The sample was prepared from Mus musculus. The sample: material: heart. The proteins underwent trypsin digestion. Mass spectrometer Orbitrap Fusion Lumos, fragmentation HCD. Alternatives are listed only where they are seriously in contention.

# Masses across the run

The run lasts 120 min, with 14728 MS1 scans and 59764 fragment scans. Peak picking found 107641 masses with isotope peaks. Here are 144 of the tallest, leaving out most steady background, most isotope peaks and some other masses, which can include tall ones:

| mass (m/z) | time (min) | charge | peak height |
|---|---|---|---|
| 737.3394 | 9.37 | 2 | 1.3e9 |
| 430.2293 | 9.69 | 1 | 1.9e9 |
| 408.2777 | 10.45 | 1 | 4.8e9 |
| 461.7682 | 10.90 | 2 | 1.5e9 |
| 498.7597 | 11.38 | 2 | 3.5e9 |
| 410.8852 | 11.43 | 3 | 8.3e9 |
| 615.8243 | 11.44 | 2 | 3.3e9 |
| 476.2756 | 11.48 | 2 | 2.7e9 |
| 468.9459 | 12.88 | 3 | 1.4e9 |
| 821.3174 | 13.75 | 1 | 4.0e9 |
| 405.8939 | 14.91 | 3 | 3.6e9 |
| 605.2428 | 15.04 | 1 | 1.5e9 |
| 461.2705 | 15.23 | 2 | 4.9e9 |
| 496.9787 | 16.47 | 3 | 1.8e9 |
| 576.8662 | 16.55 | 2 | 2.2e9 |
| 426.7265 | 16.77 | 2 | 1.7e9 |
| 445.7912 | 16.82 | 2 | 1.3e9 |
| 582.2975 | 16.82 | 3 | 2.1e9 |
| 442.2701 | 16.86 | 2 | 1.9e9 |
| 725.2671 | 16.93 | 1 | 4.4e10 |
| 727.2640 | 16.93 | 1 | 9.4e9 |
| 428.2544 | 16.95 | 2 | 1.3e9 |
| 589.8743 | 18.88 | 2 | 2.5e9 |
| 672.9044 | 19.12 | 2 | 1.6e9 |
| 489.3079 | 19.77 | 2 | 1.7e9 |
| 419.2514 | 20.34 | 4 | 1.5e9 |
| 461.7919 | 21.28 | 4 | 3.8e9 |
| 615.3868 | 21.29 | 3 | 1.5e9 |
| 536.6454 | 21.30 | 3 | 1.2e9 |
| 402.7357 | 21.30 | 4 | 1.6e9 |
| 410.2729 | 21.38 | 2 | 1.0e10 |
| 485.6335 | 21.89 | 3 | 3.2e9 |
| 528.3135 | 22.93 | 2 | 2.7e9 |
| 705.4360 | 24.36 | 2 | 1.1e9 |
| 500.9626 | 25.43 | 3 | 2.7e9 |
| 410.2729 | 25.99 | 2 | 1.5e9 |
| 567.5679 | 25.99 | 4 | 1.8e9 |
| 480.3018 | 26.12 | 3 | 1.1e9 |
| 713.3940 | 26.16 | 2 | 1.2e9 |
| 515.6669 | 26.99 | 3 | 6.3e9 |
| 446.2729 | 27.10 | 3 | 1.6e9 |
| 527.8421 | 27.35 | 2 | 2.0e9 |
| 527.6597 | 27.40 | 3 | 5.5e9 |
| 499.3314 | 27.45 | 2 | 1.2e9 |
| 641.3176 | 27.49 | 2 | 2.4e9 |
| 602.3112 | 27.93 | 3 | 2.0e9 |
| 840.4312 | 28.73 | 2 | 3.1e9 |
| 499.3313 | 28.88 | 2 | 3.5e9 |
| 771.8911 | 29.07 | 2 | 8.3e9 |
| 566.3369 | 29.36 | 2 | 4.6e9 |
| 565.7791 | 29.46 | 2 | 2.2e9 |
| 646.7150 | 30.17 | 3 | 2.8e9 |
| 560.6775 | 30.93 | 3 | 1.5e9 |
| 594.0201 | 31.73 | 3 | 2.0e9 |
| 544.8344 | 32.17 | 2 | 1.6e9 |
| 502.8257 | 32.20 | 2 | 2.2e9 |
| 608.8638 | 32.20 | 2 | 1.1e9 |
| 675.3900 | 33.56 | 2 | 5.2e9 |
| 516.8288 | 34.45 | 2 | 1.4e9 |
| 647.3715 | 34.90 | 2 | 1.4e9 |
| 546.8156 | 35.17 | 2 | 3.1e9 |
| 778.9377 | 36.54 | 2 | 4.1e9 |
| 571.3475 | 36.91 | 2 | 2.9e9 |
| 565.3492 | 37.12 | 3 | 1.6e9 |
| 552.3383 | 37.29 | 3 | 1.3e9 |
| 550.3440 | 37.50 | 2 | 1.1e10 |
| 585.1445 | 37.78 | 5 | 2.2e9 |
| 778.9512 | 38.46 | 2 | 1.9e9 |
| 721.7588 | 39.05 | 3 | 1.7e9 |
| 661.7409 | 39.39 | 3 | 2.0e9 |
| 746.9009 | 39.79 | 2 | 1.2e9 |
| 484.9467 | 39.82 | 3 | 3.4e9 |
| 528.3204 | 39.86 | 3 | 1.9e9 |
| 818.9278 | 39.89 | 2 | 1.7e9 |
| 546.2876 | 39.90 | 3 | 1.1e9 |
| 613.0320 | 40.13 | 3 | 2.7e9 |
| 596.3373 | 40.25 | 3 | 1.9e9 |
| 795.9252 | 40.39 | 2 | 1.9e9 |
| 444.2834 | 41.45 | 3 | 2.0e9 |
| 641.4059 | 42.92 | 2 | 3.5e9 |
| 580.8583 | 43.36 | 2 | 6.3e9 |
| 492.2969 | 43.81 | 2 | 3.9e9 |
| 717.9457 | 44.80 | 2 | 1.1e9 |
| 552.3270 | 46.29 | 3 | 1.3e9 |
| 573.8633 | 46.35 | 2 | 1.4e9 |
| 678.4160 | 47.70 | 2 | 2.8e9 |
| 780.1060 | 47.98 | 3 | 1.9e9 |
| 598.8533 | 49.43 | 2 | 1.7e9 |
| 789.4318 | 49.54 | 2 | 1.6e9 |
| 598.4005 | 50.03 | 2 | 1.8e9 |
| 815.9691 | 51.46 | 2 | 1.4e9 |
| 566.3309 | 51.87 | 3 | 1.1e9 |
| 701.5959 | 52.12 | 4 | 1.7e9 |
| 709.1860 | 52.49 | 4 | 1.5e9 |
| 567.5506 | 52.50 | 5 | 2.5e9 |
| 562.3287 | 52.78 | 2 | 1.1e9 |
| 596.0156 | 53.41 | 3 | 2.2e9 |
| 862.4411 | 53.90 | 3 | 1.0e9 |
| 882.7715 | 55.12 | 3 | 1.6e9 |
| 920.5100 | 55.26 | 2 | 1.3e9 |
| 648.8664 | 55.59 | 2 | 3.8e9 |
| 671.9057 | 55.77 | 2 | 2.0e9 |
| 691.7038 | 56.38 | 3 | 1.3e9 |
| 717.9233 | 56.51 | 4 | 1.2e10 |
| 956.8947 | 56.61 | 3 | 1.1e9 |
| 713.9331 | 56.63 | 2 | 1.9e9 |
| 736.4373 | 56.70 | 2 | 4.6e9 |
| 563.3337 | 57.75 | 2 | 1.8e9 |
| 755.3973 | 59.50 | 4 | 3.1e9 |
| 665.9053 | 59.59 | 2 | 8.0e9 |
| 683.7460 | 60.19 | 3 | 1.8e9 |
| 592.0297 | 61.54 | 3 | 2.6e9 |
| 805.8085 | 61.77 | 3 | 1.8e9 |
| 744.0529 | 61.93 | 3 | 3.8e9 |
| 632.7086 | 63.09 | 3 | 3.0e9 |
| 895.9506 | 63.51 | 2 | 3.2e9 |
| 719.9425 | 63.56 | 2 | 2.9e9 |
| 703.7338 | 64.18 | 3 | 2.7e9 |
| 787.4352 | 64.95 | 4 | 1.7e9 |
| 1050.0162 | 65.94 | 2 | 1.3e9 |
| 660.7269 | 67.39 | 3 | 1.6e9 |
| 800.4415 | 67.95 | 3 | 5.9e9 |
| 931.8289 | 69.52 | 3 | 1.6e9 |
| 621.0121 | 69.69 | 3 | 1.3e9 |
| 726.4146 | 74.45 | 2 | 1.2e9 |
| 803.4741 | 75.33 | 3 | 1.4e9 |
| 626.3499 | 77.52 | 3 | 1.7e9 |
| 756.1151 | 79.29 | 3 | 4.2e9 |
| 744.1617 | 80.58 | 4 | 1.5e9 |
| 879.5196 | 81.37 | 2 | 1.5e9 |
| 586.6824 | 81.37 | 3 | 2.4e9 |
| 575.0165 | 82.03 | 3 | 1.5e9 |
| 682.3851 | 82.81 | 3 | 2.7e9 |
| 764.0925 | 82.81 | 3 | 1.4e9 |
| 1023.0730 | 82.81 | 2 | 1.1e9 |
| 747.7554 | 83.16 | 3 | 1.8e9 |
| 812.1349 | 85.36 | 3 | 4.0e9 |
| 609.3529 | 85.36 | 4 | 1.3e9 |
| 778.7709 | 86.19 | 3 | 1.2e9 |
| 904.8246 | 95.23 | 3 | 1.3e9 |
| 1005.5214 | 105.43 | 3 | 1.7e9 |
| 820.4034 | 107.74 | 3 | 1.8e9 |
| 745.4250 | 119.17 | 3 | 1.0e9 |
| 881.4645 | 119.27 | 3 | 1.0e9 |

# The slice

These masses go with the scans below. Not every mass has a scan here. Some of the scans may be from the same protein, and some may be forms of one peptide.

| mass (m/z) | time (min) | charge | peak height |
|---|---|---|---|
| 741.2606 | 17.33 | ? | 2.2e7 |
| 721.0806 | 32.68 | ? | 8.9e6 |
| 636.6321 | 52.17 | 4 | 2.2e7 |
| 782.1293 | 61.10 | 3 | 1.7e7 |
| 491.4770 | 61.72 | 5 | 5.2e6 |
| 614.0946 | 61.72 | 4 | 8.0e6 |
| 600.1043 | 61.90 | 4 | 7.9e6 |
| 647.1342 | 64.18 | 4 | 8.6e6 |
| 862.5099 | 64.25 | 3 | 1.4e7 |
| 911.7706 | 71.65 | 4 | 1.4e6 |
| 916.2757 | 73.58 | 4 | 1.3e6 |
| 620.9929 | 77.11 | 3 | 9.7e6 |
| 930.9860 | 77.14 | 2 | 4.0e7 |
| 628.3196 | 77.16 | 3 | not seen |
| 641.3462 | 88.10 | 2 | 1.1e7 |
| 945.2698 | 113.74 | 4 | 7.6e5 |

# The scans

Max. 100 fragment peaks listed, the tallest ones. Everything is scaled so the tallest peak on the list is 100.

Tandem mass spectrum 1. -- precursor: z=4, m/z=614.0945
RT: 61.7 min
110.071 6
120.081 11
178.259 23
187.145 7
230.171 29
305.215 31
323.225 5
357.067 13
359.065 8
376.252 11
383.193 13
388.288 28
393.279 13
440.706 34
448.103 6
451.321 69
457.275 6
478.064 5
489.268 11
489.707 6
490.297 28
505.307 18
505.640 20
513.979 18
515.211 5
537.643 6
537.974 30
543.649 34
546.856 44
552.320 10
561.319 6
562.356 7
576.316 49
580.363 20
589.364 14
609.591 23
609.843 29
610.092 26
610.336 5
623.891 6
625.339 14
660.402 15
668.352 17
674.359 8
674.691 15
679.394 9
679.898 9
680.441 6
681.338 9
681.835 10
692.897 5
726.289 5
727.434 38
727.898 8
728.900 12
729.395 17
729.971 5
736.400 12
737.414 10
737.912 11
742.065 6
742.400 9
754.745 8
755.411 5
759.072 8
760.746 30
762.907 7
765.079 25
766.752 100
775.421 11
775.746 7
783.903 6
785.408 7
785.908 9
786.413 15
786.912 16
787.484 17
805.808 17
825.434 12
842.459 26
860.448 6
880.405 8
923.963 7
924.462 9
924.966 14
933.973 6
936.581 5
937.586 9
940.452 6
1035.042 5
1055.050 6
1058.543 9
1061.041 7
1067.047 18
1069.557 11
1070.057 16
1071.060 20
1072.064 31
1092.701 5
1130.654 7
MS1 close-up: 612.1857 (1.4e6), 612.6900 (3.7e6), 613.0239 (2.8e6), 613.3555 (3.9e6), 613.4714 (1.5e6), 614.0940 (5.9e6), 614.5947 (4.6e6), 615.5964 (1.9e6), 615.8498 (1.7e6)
ID: (+304.21)-ANVAK(+304.21)PGLVDDFEK(+304.21) plus a calcium ion in place of two protons (+37.947 Da), site not determined (prob. 0.90)
Protein: ATP synthase peripheral stalk subunit d, mitochondrial (Atp5pd, Q9DCX2)
Fragment annotation: [(120.081, "immonium F"), (305.215, "cleaved tag"), (376.252, "b1"), (440.706, "y4^2"), (451.321, "y1"), (489.707, "y5-17^2"), (490.297, "b2"), (546.856, "b5^2"), (562.356, "y2-18"), (580.363, "y2"), (589.364, "b3"), (609.591, "p-18^4"), (609.843, "p-17^4"), (610.092, "p-17^4 iso1"), (623.891, "b7^2"), (660.402, "b4"), (680.441, "b8^2"), (681.338, "y9^2"), (681.835, "y9^2 iso1"), (727.434, "y3"), (729.971, "b9^2"), (787.484, "b10^2"), (880.405, "y4"), (1092.701, "b5")]

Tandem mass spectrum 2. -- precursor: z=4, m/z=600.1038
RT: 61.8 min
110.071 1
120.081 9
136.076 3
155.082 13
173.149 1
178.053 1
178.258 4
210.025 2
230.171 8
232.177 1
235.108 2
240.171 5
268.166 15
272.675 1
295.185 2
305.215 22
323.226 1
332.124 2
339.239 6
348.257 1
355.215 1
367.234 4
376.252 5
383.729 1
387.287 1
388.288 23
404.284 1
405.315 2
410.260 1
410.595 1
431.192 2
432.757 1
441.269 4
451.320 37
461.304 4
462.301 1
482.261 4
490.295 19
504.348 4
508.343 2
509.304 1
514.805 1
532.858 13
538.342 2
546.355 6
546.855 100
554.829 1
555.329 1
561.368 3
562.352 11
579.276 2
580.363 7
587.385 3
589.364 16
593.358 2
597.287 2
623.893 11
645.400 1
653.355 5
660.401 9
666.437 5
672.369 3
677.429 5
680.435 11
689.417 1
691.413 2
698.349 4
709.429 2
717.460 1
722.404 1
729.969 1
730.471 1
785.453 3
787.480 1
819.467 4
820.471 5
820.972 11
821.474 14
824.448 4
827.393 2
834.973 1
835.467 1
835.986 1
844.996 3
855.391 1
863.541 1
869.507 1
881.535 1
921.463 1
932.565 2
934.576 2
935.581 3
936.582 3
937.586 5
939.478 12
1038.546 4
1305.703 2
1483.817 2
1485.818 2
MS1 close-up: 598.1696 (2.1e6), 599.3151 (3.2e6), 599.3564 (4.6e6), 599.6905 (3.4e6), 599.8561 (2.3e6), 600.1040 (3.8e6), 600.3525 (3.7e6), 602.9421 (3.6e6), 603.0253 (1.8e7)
Relative to scan 1, the neutral mass is about 55.96 Da lighter. The peaks in common include that scan's b3, b4, b5^2, b7^2, b8^2, b9^2, b10^2 and y1. Shifted by that mass, divided by the ion's charge: that scan's y4 to 824.448, y9^2 to 653.355.
ID: (+304.21)-ANVAK(+304.21)PGLVDDFE(-18.01)K(+304.21) (prob. 0.55); or (+304.21)-ANVAK(+304.21)PGLVDD(-18.01)FEK(+304.21) (prob. 0.15)
Protein: ATP synthase peripheral stalk subunit d, mitochondrial (Atp5pd, Q9DCX2), if the peptide is right
Fragment annotation (first sequence): [(120.081, "immonium F"), (155.082, "PG internal"), (268.166, "PGL internal"), (272.675, "y2-18^2"), (305.215, "cleaved tag"), (348.257, "a1"), (355.215, "y3^2"), (367.234, "PGLV internal"), (376.252, "b1"), (451.320, "y1"), (462.301, "a2"), (482.261, "PGLVD internal"), (490.295, "b2"), (504.348, "AK(+304.21) internal"), (538.342, "b5-17^2"), (546.855, "b5^2"), (561.368, "a3"), (562.352, "y2"), (587.385, "K(+304.21)PG internal"), (589.364, "b3"), (597.287, "PGLVDD internal"), (623.893, "b7^2"), (653.355, "y9^2"), (660.401, "b4"), (680.435, "b8^2"), (691.413, "y3-18"), (717.460, "NVAK(+304.21) internal"), (729.969, "b9^2"), (730.471, "b9^2 iso1"), (787.480, "b10^2"), (824.448, "y4"), (835.986, "b11-18^2"), (844.996, "b11^2"), (869.507, "y10^2"), (921.463, "y5-18"), (939.478, "y5"), (1038.546, "y6"), (1305.703, "y9")]

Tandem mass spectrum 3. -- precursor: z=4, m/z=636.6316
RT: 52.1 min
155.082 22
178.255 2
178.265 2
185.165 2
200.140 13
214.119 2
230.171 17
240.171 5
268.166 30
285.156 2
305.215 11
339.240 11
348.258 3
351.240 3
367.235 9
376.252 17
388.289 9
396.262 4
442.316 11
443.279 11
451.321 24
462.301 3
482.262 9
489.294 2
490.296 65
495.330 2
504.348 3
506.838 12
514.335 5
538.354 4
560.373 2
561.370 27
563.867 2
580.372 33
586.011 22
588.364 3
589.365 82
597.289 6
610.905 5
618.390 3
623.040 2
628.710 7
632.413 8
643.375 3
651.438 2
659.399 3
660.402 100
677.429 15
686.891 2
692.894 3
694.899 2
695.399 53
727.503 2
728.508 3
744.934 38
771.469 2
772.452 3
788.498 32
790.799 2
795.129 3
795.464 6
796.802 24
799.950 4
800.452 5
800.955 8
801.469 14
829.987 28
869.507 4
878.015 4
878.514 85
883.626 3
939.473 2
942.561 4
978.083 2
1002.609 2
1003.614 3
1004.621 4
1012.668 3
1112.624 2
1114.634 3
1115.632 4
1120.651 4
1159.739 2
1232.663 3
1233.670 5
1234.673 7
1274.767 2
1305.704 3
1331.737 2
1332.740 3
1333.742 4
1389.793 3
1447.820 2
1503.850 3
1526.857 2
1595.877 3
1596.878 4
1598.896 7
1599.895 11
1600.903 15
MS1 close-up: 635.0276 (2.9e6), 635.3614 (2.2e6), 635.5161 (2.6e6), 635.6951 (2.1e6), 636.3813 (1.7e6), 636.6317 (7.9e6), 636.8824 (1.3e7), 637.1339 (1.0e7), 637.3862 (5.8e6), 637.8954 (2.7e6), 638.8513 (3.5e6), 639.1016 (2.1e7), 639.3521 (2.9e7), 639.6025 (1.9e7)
ID: ANVAK(+304.21)PGLVDDFEK(+304.21)K(+304.21) (prob. 0.99)
Protein: ATP synthase peripheral stalk subunit d, mitochondrial (Atp5pd, Q9DCX2)
Fragment annotation: [(268.166, "PGL internal"), (285.156, "b3"), (305.215, "cleaved tag"), (367.235, "PGLV internal"), (442.316, "y2^2"), (443.279, "b6^2"), (451.321, "y1"), (482.262, "PGLVD internal"), (506.838, "y3^2"), (580.372, "y4^2"), (586.011, "y10^3"), (597.289, "PGLVDD internal"), (686.891, "y6-17^2"), (692.894, "b11^2"), (695.399, "y6^2"), (744.934, "y7^2"), (771.469, "b5-17"), (788.498, "b5"), (801.469, "y8^2"), (829.987, "y9^2"), (869.507, "y10-18^2"), (878.514, "y10^2"), (883.626, "y2"), (1012.668, "y3"), (1159.739, "y4"), (1274.767, "y5"), (1389.793, "y6")]

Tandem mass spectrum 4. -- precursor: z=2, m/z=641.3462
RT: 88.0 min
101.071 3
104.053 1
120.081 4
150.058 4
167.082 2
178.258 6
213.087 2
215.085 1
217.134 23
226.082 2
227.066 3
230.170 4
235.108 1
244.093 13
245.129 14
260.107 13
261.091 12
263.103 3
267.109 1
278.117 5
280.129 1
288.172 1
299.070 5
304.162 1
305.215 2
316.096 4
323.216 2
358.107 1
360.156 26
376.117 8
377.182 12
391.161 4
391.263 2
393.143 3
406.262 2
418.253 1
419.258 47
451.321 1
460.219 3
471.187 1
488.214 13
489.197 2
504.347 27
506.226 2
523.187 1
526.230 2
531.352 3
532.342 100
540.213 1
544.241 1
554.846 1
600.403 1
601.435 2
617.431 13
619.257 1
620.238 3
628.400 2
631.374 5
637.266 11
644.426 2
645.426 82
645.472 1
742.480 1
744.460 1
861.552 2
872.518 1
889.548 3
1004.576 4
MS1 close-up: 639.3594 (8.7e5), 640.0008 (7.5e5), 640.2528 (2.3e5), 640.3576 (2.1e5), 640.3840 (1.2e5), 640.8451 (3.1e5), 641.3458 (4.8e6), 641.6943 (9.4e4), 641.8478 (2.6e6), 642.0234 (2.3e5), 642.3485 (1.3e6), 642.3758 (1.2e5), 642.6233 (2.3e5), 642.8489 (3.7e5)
ID: (+304.21)-NIIPFDQM (prob. 0.99)
Protein: ATP synthase peripheral stalk subunit d, mitochondrial (Atp5pd, Q9DCX2)
Fragment annotation: [(101.071, "immonium Q"), (104.053, "immonium M"), (120.081, "immonium F"), (150.058, "y1"), (217.134, "PF-28 internal"), (235.108, "FD-28 internal"), (244.093, "DQ internal"), (245.129, "PF internal"), (260.107, "y2-18"), (261.091, "y2-17"), (263.103, "FD internal"), (278.117, "y2"), (305.215, "cleaved tag"), (360.156, "PFD internal"), (376.117, "y3-17"), (391.161, "FDQ internal"), (391.263, "a1"), (393.143, "y3"), (419.258, "b1"), (488.214, "PFDQ internal"), (504.347, "a2"), (523.187, "y4-17"), (532.342, "b2"), (540.213, "y4"), (617.431, "a3"), (619.257, "y5-18"), (620.238, "y5-17"), (628.400, "b3-17"), (637.266, "y5"), (645.426, "b3"), (742.480, "b4"), (861.552, "a5"), (872.518, "b5-17"), (889.548, "b5"), (1004.576, "b6")]

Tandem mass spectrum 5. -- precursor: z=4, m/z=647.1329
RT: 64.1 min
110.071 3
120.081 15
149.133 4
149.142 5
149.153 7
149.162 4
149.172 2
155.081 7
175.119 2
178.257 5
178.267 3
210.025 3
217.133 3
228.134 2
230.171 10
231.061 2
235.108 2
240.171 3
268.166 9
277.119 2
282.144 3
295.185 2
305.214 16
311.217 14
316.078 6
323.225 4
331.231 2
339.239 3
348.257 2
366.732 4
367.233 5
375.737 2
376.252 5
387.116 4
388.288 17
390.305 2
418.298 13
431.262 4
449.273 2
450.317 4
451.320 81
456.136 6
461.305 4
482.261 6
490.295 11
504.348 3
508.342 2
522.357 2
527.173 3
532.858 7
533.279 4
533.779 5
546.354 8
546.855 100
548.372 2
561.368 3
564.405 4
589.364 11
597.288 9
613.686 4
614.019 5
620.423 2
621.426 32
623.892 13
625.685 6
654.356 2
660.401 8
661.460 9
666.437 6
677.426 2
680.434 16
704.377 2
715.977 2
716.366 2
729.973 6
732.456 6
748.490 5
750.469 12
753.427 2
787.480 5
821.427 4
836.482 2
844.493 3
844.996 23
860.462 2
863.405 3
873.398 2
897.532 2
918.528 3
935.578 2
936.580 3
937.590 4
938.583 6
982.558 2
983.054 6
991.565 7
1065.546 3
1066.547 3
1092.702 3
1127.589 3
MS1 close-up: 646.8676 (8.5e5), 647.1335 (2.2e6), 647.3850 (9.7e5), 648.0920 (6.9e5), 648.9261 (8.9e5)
Compared with scan 1, the neutral mass is about 132.15 Da heavier. The peaks in common include scan 1's b4, b5, b5^2, b7^2, b8^2, b9^2, b10^2 and y1.
ID: (+304.21)-ANVAK(+304.21)PGLVDDFEK(+42.01)K(+304.21) (prob. 0.90)
Protein: ATP synthase peripheral stalk subunit d, mitochondrial (Atp5pd, Q9DCX2)
Fragment annotation: [(120.081, "immonium F"), (155.081, "PG internal"), (231.061, "DD internal"), (268.166, "PGL internal"), (277.119, "FE internal"), (305.214, "cleaved tag"), (311.217, "y2^2"), (348.257, "a1"), (366.732, "y3-18^2"), (367.233, "PGLV internal"), (375.737, "y3^2"), (376.252, "b1"), (449.273, "y4^2"), (451.320, "y1"), (482.261, "PGLVD internal"), (490.295, "b2"), (504.348, "AK(+304.21) internal"), (546.855, "b5^2"), (561.368, "a3"), (589.364, "b3"), (597.288, "PGLVDD internal"), (621.426, "y2"), (623.892, "b7^2"), (660.401, "b4"), (680.434, "b8^2"), (729.973, "b9^2"), (732.456, "y3-18"), (750.469, "y3"), (787.480, "b10^2"), (836.482, "b11-17^2"), (844.996, "b11^2"), (897.532, "y4"), (918.528, "b12^2"), (983.054, "b13^2"), (1092.702, "b5"), (1127.589, "y6")]

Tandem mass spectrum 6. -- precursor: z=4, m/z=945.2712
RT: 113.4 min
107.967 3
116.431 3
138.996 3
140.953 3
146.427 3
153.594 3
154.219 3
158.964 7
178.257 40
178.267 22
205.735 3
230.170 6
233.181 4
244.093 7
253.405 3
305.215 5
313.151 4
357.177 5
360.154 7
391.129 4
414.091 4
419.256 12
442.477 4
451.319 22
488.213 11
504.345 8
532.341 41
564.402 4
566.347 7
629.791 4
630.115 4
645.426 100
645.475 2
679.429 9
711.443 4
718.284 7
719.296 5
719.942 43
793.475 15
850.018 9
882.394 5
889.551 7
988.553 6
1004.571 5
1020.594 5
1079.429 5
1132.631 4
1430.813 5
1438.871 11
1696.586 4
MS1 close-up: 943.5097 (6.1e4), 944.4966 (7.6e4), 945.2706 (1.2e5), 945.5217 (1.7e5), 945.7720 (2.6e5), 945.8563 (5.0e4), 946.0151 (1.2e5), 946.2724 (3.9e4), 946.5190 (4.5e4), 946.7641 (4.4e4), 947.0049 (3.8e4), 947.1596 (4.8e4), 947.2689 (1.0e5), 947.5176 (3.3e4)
Against scan 4, the neutral mass is about 2496.38 Da heavier. The peaks in common include that scan's b1, b2, b3, b5 and b6.
ID: (+304.21)-NIIPFDQM(+15.99)TIDDLNEIFPETK(+304.21)LDK(+304.21) (prob. 0.99)
Protein: ATP synthase peripheral stalk subunit d, mitochondrial (Atp5pd, Q9DCX2)
Fragment annotation: [(244.093, "DQ internal"), (305.215, "cleaved tag"), (357.177, "LNE internal"), (360.154, "PFD internal"), (391.129, "DQM(+15.99) internal"), (419.256, "b1"), (451.319, "y1"), (488.213, "PFDQ internal"), (504.345, "a2"), (532.341, "b2"), (566.347, "y2"), (645.426, "b3"), (679.429, "y3"), (719.942, "y7^2"), (793.475, "y8^2"), (850.018, "y9^2"), (889.551, "b5"), (1004.571, "b6"), (1132.631, "b7"), (1438.871, "y7")]

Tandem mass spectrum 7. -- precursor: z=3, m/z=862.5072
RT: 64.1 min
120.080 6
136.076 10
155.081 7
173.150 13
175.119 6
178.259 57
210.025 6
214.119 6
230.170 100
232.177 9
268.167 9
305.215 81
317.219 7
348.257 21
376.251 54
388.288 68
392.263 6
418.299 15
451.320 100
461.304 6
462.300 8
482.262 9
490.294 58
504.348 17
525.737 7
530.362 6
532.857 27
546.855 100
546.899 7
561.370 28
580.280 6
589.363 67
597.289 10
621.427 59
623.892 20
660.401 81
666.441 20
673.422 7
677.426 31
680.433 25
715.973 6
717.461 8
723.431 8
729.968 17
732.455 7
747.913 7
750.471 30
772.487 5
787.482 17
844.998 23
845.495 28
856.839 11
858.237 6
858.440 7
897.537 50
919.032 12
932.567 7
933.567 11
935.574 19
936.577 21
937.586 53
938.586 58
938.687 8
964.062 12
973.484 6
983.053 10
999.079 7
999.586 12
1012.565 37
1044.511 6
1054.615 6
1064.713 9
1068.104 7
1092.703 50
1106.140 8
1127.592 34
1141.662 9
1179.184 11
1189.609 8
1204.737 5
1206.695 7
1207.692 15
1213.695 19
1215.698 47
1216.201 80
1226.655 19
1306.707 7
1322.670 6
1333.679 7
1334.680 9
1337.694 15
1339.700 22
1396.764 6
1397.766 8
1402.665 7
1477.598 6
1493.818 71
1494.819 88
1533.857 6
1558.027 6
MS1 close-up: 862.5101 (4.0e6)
The same neutral mass as scan 5, at another charge and at about the same time. Recurring here: scan 5's b10^2, b11^2, b13^2, y1, y2, y3, y4 and y6.
ID: (+304.21)-ANVAK(+304.21)PGLVDDFEK(+42.01)K(+304.21) (prob. 0.90)
Protein: ATP synthase peripheral stalk subunit d, mitochondrial (Atp5pd, Q9DCX2)
Fragment annotation: [(120.080, "immonium F"), (155.081, "PG internal"), (214.119, "NV internal"), (268.167, "PGL internal"), (305.215, "cleaved tag"), (348.257, "a1"), (376.251, "b1"), (451.320, "y1"), (462.300, "a2"), (482.262, "PGLVD internal"), (490.294, "b2"), (504.348, "AK(+304.21) internal"), (530.362, "K(+304.21)P internal"), (546.855, "b5^2"), (561.370, "a3"), (589.363, "b3"), (597.289, "PGLVDD internal"), (621.427, "y2"), (623.892, "b7^2"), (660.401, "b4"), (680.433, "b8^2"), (717.461, "NVAK(+304.21) internal"), (729.968, "b9^2"), (732.455, "y3-18"), (750.471, "y3"), (787.482, "b10^2"), (844.998, "b11^2"), (845.495, "b11^2 iso1"), (856.839, "p-17^3"), (897.537, "y4"), (983.053, "b13^2"), (999.079, "y12^2"), (999.586, "y12^2 iso1"), (1012.565, "y5"), (1064.713, "a5"), (1068.104, "b14^2"), (1092.703, "b5"), (1127.592, "y6"), (1226.655, "y7"), (1396.764, "y9"), (1397.766, "y9 iso1"), (1493.818, "y10"), (1494.819, "y10 iso1")]

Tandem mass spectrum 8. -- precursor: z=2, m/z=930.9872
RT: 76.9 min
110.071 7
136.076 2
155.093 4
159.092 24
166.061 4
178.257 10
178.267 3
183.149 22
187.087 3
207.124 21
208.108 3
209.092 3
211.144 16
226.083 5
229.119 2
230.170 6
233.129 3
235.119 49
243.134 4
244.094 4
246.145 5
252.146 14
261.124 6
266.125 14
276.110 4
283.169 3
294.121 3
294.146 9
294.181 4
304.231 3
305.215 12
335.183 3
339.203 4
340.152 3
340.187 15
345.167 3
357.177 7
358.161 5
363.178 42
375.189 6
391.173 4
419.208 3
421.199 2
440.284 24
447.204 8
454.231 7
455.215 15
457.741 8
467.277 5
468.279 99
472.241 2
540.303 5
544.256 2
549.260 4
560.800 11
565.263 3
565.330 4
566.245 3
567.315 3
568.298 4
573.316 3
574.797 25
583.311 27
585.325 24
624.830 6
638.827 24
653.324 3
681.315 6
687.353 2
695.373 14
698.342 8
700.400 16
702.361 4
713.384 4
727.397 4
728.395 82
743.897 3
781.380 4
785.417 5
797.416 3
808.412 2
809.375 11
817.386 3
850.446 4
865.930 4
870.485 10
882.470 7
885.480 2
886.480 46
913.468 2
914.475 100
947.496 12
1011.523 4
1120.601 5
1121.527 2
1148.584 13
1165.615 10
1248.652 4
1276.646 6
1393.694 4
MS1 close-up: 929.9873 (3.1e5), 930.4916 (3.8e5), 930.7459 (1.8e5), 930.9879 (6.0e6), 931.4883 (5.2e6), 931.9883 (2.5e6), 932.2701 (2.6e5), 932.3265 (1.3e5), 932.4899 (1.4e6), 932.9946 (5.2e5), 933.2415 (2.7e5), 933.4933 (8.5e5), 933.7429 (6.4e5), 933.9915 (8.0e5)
ID: (+304.21)-YPYWPHQPIENL (prob. 0.99)
Protein: ATP synthase peripheral stalk subunit d, mitochondrial (Atp5pd, Q9DCX2)
Fragment annotation: [(110.071, "immonium H"), (136.076, "immonium Y"), (159.092, "immonium W"), (183.149, "PI-28 internal"), (207.124, "PH-28 internal"), (211.144, "PI internal"), (226.083, "EN-18 internal"), (229.119, "y2-17"), (233.129, "PY-28 internal"), (235.119, "PH internal"), (243.134, "IE internal"), (244.094, "EN internal"), (246.145, "y2"), (261.124, "PY internal"), (266.125, "HQ internal"), (305.215, "cleaved tag"), (339.203, "QPI internal"), (340.187, "PIE internal"), (357.177, "y3-18"), (358.161, "y3-17"), (363.178, "PHQ internal"), (375.189, "y3"), (421.199, "WPH internal"), (440.284, "a1"), (447.204, "PYW internal"), (454.231, "PIEN internal"), (468.279, "b1"), (544.256, "PYWP internal"), (549.260, "WPHQ internal"), (565.330, "b2"), (567.315, "y5-18"), (568.298, "y5-17"), (573.316, "PHQPI internal"), (574.797, "b6^2"), (585.325, "y5"), (638.827, "b7^2"), (681.315, "PYWPH internal"), (687.353, "b8^2"), (695.373, "y6-18"), (700.400, "a3"), (702.361, "PHQPIE internal"), (713.384, "y6"), (728.395, "b3"), (743.897, "b9^2"), (808.412, "b10^2"), (809.375, "PYWPHQ internal"), (850.446, "y7"), (886.480, "a4"), (914.475, "b4"), (947.496, "y8"), (1011.523, "b5"), (1148.584, "b6"), (1248.652, "a7"), (1276.646, "b7"), (1393.694, "y11")]

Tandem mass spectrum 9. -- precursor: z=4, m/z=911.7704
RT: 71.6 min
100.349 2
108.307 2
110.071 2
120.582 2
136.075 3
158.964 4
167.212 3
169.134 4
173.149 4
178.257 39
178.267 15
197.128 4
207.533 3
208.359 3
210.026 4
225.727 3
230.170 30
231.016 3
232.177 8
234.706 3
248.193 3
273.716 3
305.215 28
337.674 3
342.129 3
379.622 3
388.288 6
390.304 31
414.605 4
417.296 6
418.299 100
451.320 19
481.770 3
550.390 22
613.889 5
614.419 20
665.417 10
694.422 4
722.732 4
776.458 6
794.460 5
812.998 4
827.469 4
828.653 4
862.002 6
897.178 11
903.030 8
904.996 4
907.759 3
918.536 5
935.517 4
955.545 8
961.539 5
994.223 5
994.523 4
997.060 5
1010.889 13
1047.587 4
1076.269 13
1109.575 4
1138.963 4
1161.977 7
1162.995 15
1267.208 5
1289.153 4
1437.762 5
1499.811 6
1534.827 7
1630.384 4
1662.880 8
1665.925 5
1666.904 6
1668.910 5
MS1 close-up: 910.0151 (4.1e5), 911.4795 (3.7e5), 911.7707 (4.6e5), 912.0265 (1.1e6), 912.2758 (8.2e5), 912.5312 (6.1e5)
ID: (+304.21)-IPVPEDK(+304.21)YTALVD(-18.01)QEEK(+304.21)EDVK(+304.21) (prob. 0.40); or (+304.21)-IPVPEDK(+304.21)YTALVDQE(-18.01)EK(+304.21)EDVK(+304.21) (prob. 0.25); or (+304.21)-IPVPEDK(+304.21)YTALVDQEE(-18.01)K(+304.21)EDVK(+304.21) (prob. 0.25)
Protein: ATP synthase peripheral stalk subunit d, mitochondrial (Atp5pd, Q9DCX2)
Fragment annotation (first sequence): [(136.075, "immonium Y"), (169.134, "PV-28 internal"), (197.128, "PV internal"), (305.215, "cleaved tag"), (342.129, "PED internal"), (390.304, "a1"), (418.299, "b1"), (451.320, "y1"), (550.390, "y2"), (613.889, "y5^2"), (614.419, "b3"), (665.417, "y3"), (694.422, "b7^2"), (776.458, "y4-18"), (794.460, "y4"), (862.002, "b10^2"), (897.178, "y15^3"), (904.996, "y10^2"), (918.536, "b11^2"), (935.517, "y16^3"), (955.545, "b6"), (961.539, "y11^2"), (997.060, "y12^2"), (1010.889, "y18^3"), (1047.587, "y13^2"), (1076.269, "y20^3")]

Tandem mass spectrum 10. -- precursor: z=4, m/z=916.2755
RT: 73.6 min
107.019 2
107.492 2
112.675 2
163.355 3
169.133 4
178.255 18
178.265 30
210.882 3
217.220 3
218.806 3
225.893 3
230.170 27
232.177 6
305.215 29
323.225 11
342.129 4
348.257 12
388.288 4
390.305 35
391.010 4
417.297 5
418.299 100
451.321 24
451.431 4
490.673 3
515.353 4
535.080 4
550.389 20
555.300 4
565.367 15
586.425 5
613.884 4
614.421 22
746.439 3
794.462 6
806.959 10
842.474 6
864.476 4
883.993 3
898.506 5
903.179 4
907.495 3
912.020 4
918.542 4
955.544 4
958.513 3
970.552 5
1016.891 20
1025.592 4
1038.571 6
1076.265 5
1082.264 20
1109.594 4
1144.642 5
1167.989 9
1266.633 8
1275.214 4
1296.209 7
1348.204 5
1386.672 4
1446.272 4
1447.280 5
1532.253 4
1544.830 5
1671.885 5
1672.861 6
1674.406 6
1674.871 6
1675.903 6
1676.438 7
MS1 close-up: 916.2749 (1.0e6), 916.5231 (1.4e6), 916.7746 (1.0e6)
ID: (+304.21)-IPVPEDK(+304.21)YTALVDQEEK(+304.21)EDVK(+304.21) (prob. 0.99)
Protein: ATP synthase peripheral stalk subunit d, mitochondrial (Atp5pd, Q9DCX2)
Fragment annotation: [(305.215, "cleaved tag"), (342.129, "PED internal"), (390.305, "a1"), (418.299, "b1"), (451.321, "y1"), (515.353, "b2"), (550.389, "y2"), (586.425, "a3"), (613.884, "y5^2"), (614.421, "b3"), (794.462, "y4"), (806.959, "y8^2"), (864.476, "y9^2"), (903.179, "y15^3"), (912.020, "p-17^4"), (918.542, "b11^2"), (955.544, "b6"), (970.552, "y11^2"), (1016.891, "y18^3"), (1025.592, "b13^2"), (1082.264, "y20^3")]

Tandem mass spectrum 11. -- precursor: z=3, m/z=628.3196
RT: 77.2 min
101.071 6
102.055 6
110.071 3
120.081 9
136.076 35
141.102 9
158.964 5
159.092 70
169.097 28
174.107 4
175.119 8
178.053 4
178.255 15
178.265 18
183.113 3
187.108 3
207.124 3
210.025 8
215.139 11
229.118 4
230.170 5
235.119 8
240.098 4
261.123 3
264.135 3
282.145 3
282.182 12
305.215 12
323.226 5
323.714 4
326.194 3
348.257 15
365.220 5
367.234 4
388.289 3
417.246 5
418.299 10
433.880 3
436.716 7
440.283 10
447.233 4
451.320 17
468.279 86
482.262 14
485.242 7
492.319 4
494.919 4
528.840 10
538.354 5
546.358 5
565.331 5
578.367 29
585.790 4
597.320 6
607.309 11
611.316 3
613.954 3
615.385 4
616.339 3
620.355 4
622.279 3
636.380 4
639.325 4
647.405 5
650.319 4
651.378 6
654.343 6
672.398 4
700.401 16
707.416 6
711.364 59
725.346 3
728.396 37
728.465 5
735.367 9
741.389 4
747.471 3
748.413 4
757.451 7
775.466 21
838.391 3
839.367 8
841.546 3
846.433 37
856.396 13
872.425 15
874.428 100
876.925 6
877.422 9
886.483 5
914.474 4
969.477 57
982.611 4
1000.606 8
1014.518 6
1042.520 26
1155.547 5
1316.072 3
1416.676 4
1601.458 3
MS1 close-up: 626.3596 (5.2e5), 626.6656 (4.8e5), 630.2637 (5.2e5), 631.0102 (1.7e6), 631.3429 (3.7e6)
Compared with scan 8, this peptide measures about 21.98 Da heavier. Recurring here: scan 8's b1, b2, b3 and b4. Moved by the same mass: scan 8's y5 to 607.309, y6 to 735.367, y7 to 872.425, y8 to 969.477.
ID: (+304.21)-YPYWPHQPIENL with a sodium ion in place of a proton (+21.982 Da) (unlocalised) (prob. 0.90)
Protein: ATP synthase peripheral stalk subunit d, mitochondrial (Atp5pd, Q9DCX2)
Fragment annotation: [(101.071, "immonium Q"), (110.071, "immonium H"), (136.076, "immonium Y"), (159.092, "immonium W"), (229.118, "y2-17"), (305.215, "cleaved tag"), (436.716, "y7^2"), (440.283, "a1"), (468.279, "b1"), (485.242, "y8^2"), (565.331, "b2"), (607.309, "y5"), (700.401, "a3"), (728.396, "b3"), (735.367, "y6"), (872.425, "y7"), (886.483, "a4"), (914.474, "b4"), (969.477, "y8"), (1155.547, "y9")]

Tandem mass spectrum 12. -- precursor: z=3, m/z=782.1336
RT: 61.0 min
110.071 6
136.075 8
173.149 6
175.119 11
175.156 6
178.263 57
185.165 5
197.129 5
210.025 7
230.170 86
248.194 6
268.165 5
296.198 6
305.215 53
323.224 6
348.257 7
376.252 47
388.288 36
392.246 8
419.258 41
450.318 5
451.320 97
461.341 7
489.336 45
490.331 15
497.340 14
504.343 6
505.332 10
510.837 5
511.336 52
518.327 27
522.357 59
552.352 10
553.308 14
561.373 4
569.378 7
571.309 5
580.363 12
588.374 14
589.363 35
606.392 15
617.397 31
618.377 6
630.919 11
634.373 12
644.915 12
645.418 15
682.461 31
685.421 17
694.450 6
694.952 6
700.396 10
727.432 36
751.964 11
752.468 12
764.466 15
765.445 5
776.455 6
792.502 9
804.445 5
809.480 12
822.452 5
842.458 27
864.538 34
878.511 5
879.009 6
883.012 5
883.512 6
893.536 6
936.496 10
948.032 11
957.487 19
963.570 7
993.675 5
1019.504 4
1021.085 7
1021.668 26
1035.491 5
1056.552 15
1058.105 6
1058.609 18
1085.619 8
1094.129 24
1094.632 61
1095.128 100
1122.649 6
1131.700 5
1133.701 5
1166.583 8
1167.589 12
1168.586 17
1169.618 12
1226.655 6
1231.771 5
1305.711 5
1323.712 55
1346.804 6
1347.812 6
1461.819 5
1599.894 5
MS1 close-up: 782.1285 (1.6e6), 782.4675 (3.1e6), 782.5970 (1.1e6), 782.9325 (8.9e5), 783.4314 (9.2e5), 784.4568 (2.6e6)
Compared with scan 1, this peptide measures about 108.97 Da lighter. The peaks in common include scan 1's y1, y2 and y3.
ID: (+304.21)-NVAK(+304.21)PGLVDDFEK(+304.21) (prob. 0.99)
Protein: ATP synthase peripheral stalk subunit d, mitochondrial (Atp5pd, Q9DCX2)
Fragment annotation: [(268.165, "PGL internal"), (305.215, "cleaved tag"), (419.258, "b1"), (451.320, "y1"), (490.331, "a2"), (511.336, "b4^2"), (518.327, "b2"), (561.373, "a3"), (580.363, "y2"), (588.374, "b6^2"), (589.363, "b3"), (644.915, "b7^2"), (645.418, "b7^2 iso1"), (694.450, "b8^2"), (694.952, "b8^2 iso1"), (727.432, "y3"), (751.964, "b9^2"), (752.468, "b9^2 iso1"), (776.455, "p-17^3"), (809.480, "b10^2"), (842.458, "y4"), (878.511, "y10^2"), (879.009, "y10^2 iso1"), (883.012, "b11^2"), (883.512, "b11^2 iso1"), (957.487, "y5"), (963.570, "y12^2"), (993.675, "a4"), (1021.668, "b4"), (1056.552, "y6"), (1226.655, "y8"), (1305.711, "y9-18"), (1323.712, "y9")]

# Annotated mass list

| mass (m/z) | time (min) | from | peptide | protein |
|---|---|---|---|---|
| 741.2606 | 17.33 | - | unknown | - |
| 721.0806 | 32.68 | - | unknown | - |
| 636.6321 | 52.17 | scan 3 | ANVAK(+304.21)PGLVDDFEK(+304.21)K(+304.21) | Atp5pd |
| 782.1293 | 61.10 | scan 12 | (+304.21)-NVAK(+304.21)PGLVDDFEK(+304.21) | Atp5pd |
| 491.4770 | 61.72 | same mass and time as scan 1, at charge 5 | (+304.21)-ANVAK(+304.21)PGLVDDFEK(+304.21) with a calcium ion in place of two protons (+37.947 Da) (unlocalised) | Atp5pd |
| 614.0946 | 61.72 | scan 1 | (+304.21)-ANVAK(+304.21)PGLVDDFEK(+304.21) with a calcium ion in place of two protons (+37.947 Da) (unlocalised) | Atp5pd |
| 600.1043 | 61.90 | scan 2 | (+304.21)-ANVAK(+304.21)PGLVDDFE(-18.01)K(+304.21) (uncertain) | Atp5pd, if the peptide is right |
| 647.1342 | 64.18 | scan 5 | (+304.21)-ANVAK(+304.21)PGLVDDFEK(+42.01)K(+304.21) | Atp5pd |
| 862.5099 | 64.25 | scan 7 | (+304.21)-ANVAK(+304.21)PGLVDDFEK(+42.01)K(+304.21) | Atp5pd |
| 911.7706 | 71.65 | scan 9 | (+304.21)-IPVPEDK(+304.21)YTALVD(-18.01)QEEK(+304.21)EDVK(+304.21) (site uncertain) | Atp5pd |
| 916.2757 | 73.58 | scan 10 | (+304.21)-IPVPEDK(+304.21)YTALVDQEEK(+304.21)EDVK(+304.21) | Atp5pd |
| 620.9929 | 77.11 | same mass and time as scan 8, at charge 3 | (+304.21)-YPYWPHQPIENL | Atp5pd |
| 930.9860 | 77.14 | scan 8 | (+304.21)-YPYWPHQPIENL | Atp5pd |
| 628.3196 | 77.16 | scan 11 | (+304.21)-YPYWPHQPIENL, carrying a sodium ion in place of a proton (+21.982 Da) at an undetermined site | Atp5pd |
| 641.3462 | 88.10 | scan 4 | (+304.21)-NIIPFDQM | Atp5pd |
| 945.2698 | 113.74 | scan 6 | (+304.21)-NIIPFDQM(+15.99)TIDDLNEIFPETK(+304.21)LDK(+304.21) | Atp5pd |

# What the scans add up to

- Scans 1, 3, 4, 5, 6, 7, 8, 9, 10, 11 and 12: 7 peptides of ATP synthase peripheral stalk subunit d, mitochondrial (Atp5pd, Q9DCX2). These scans cover residues 59-73, 79-99, 124-147 and 150-161 of its 161 residues. Scan 2 may belong here too.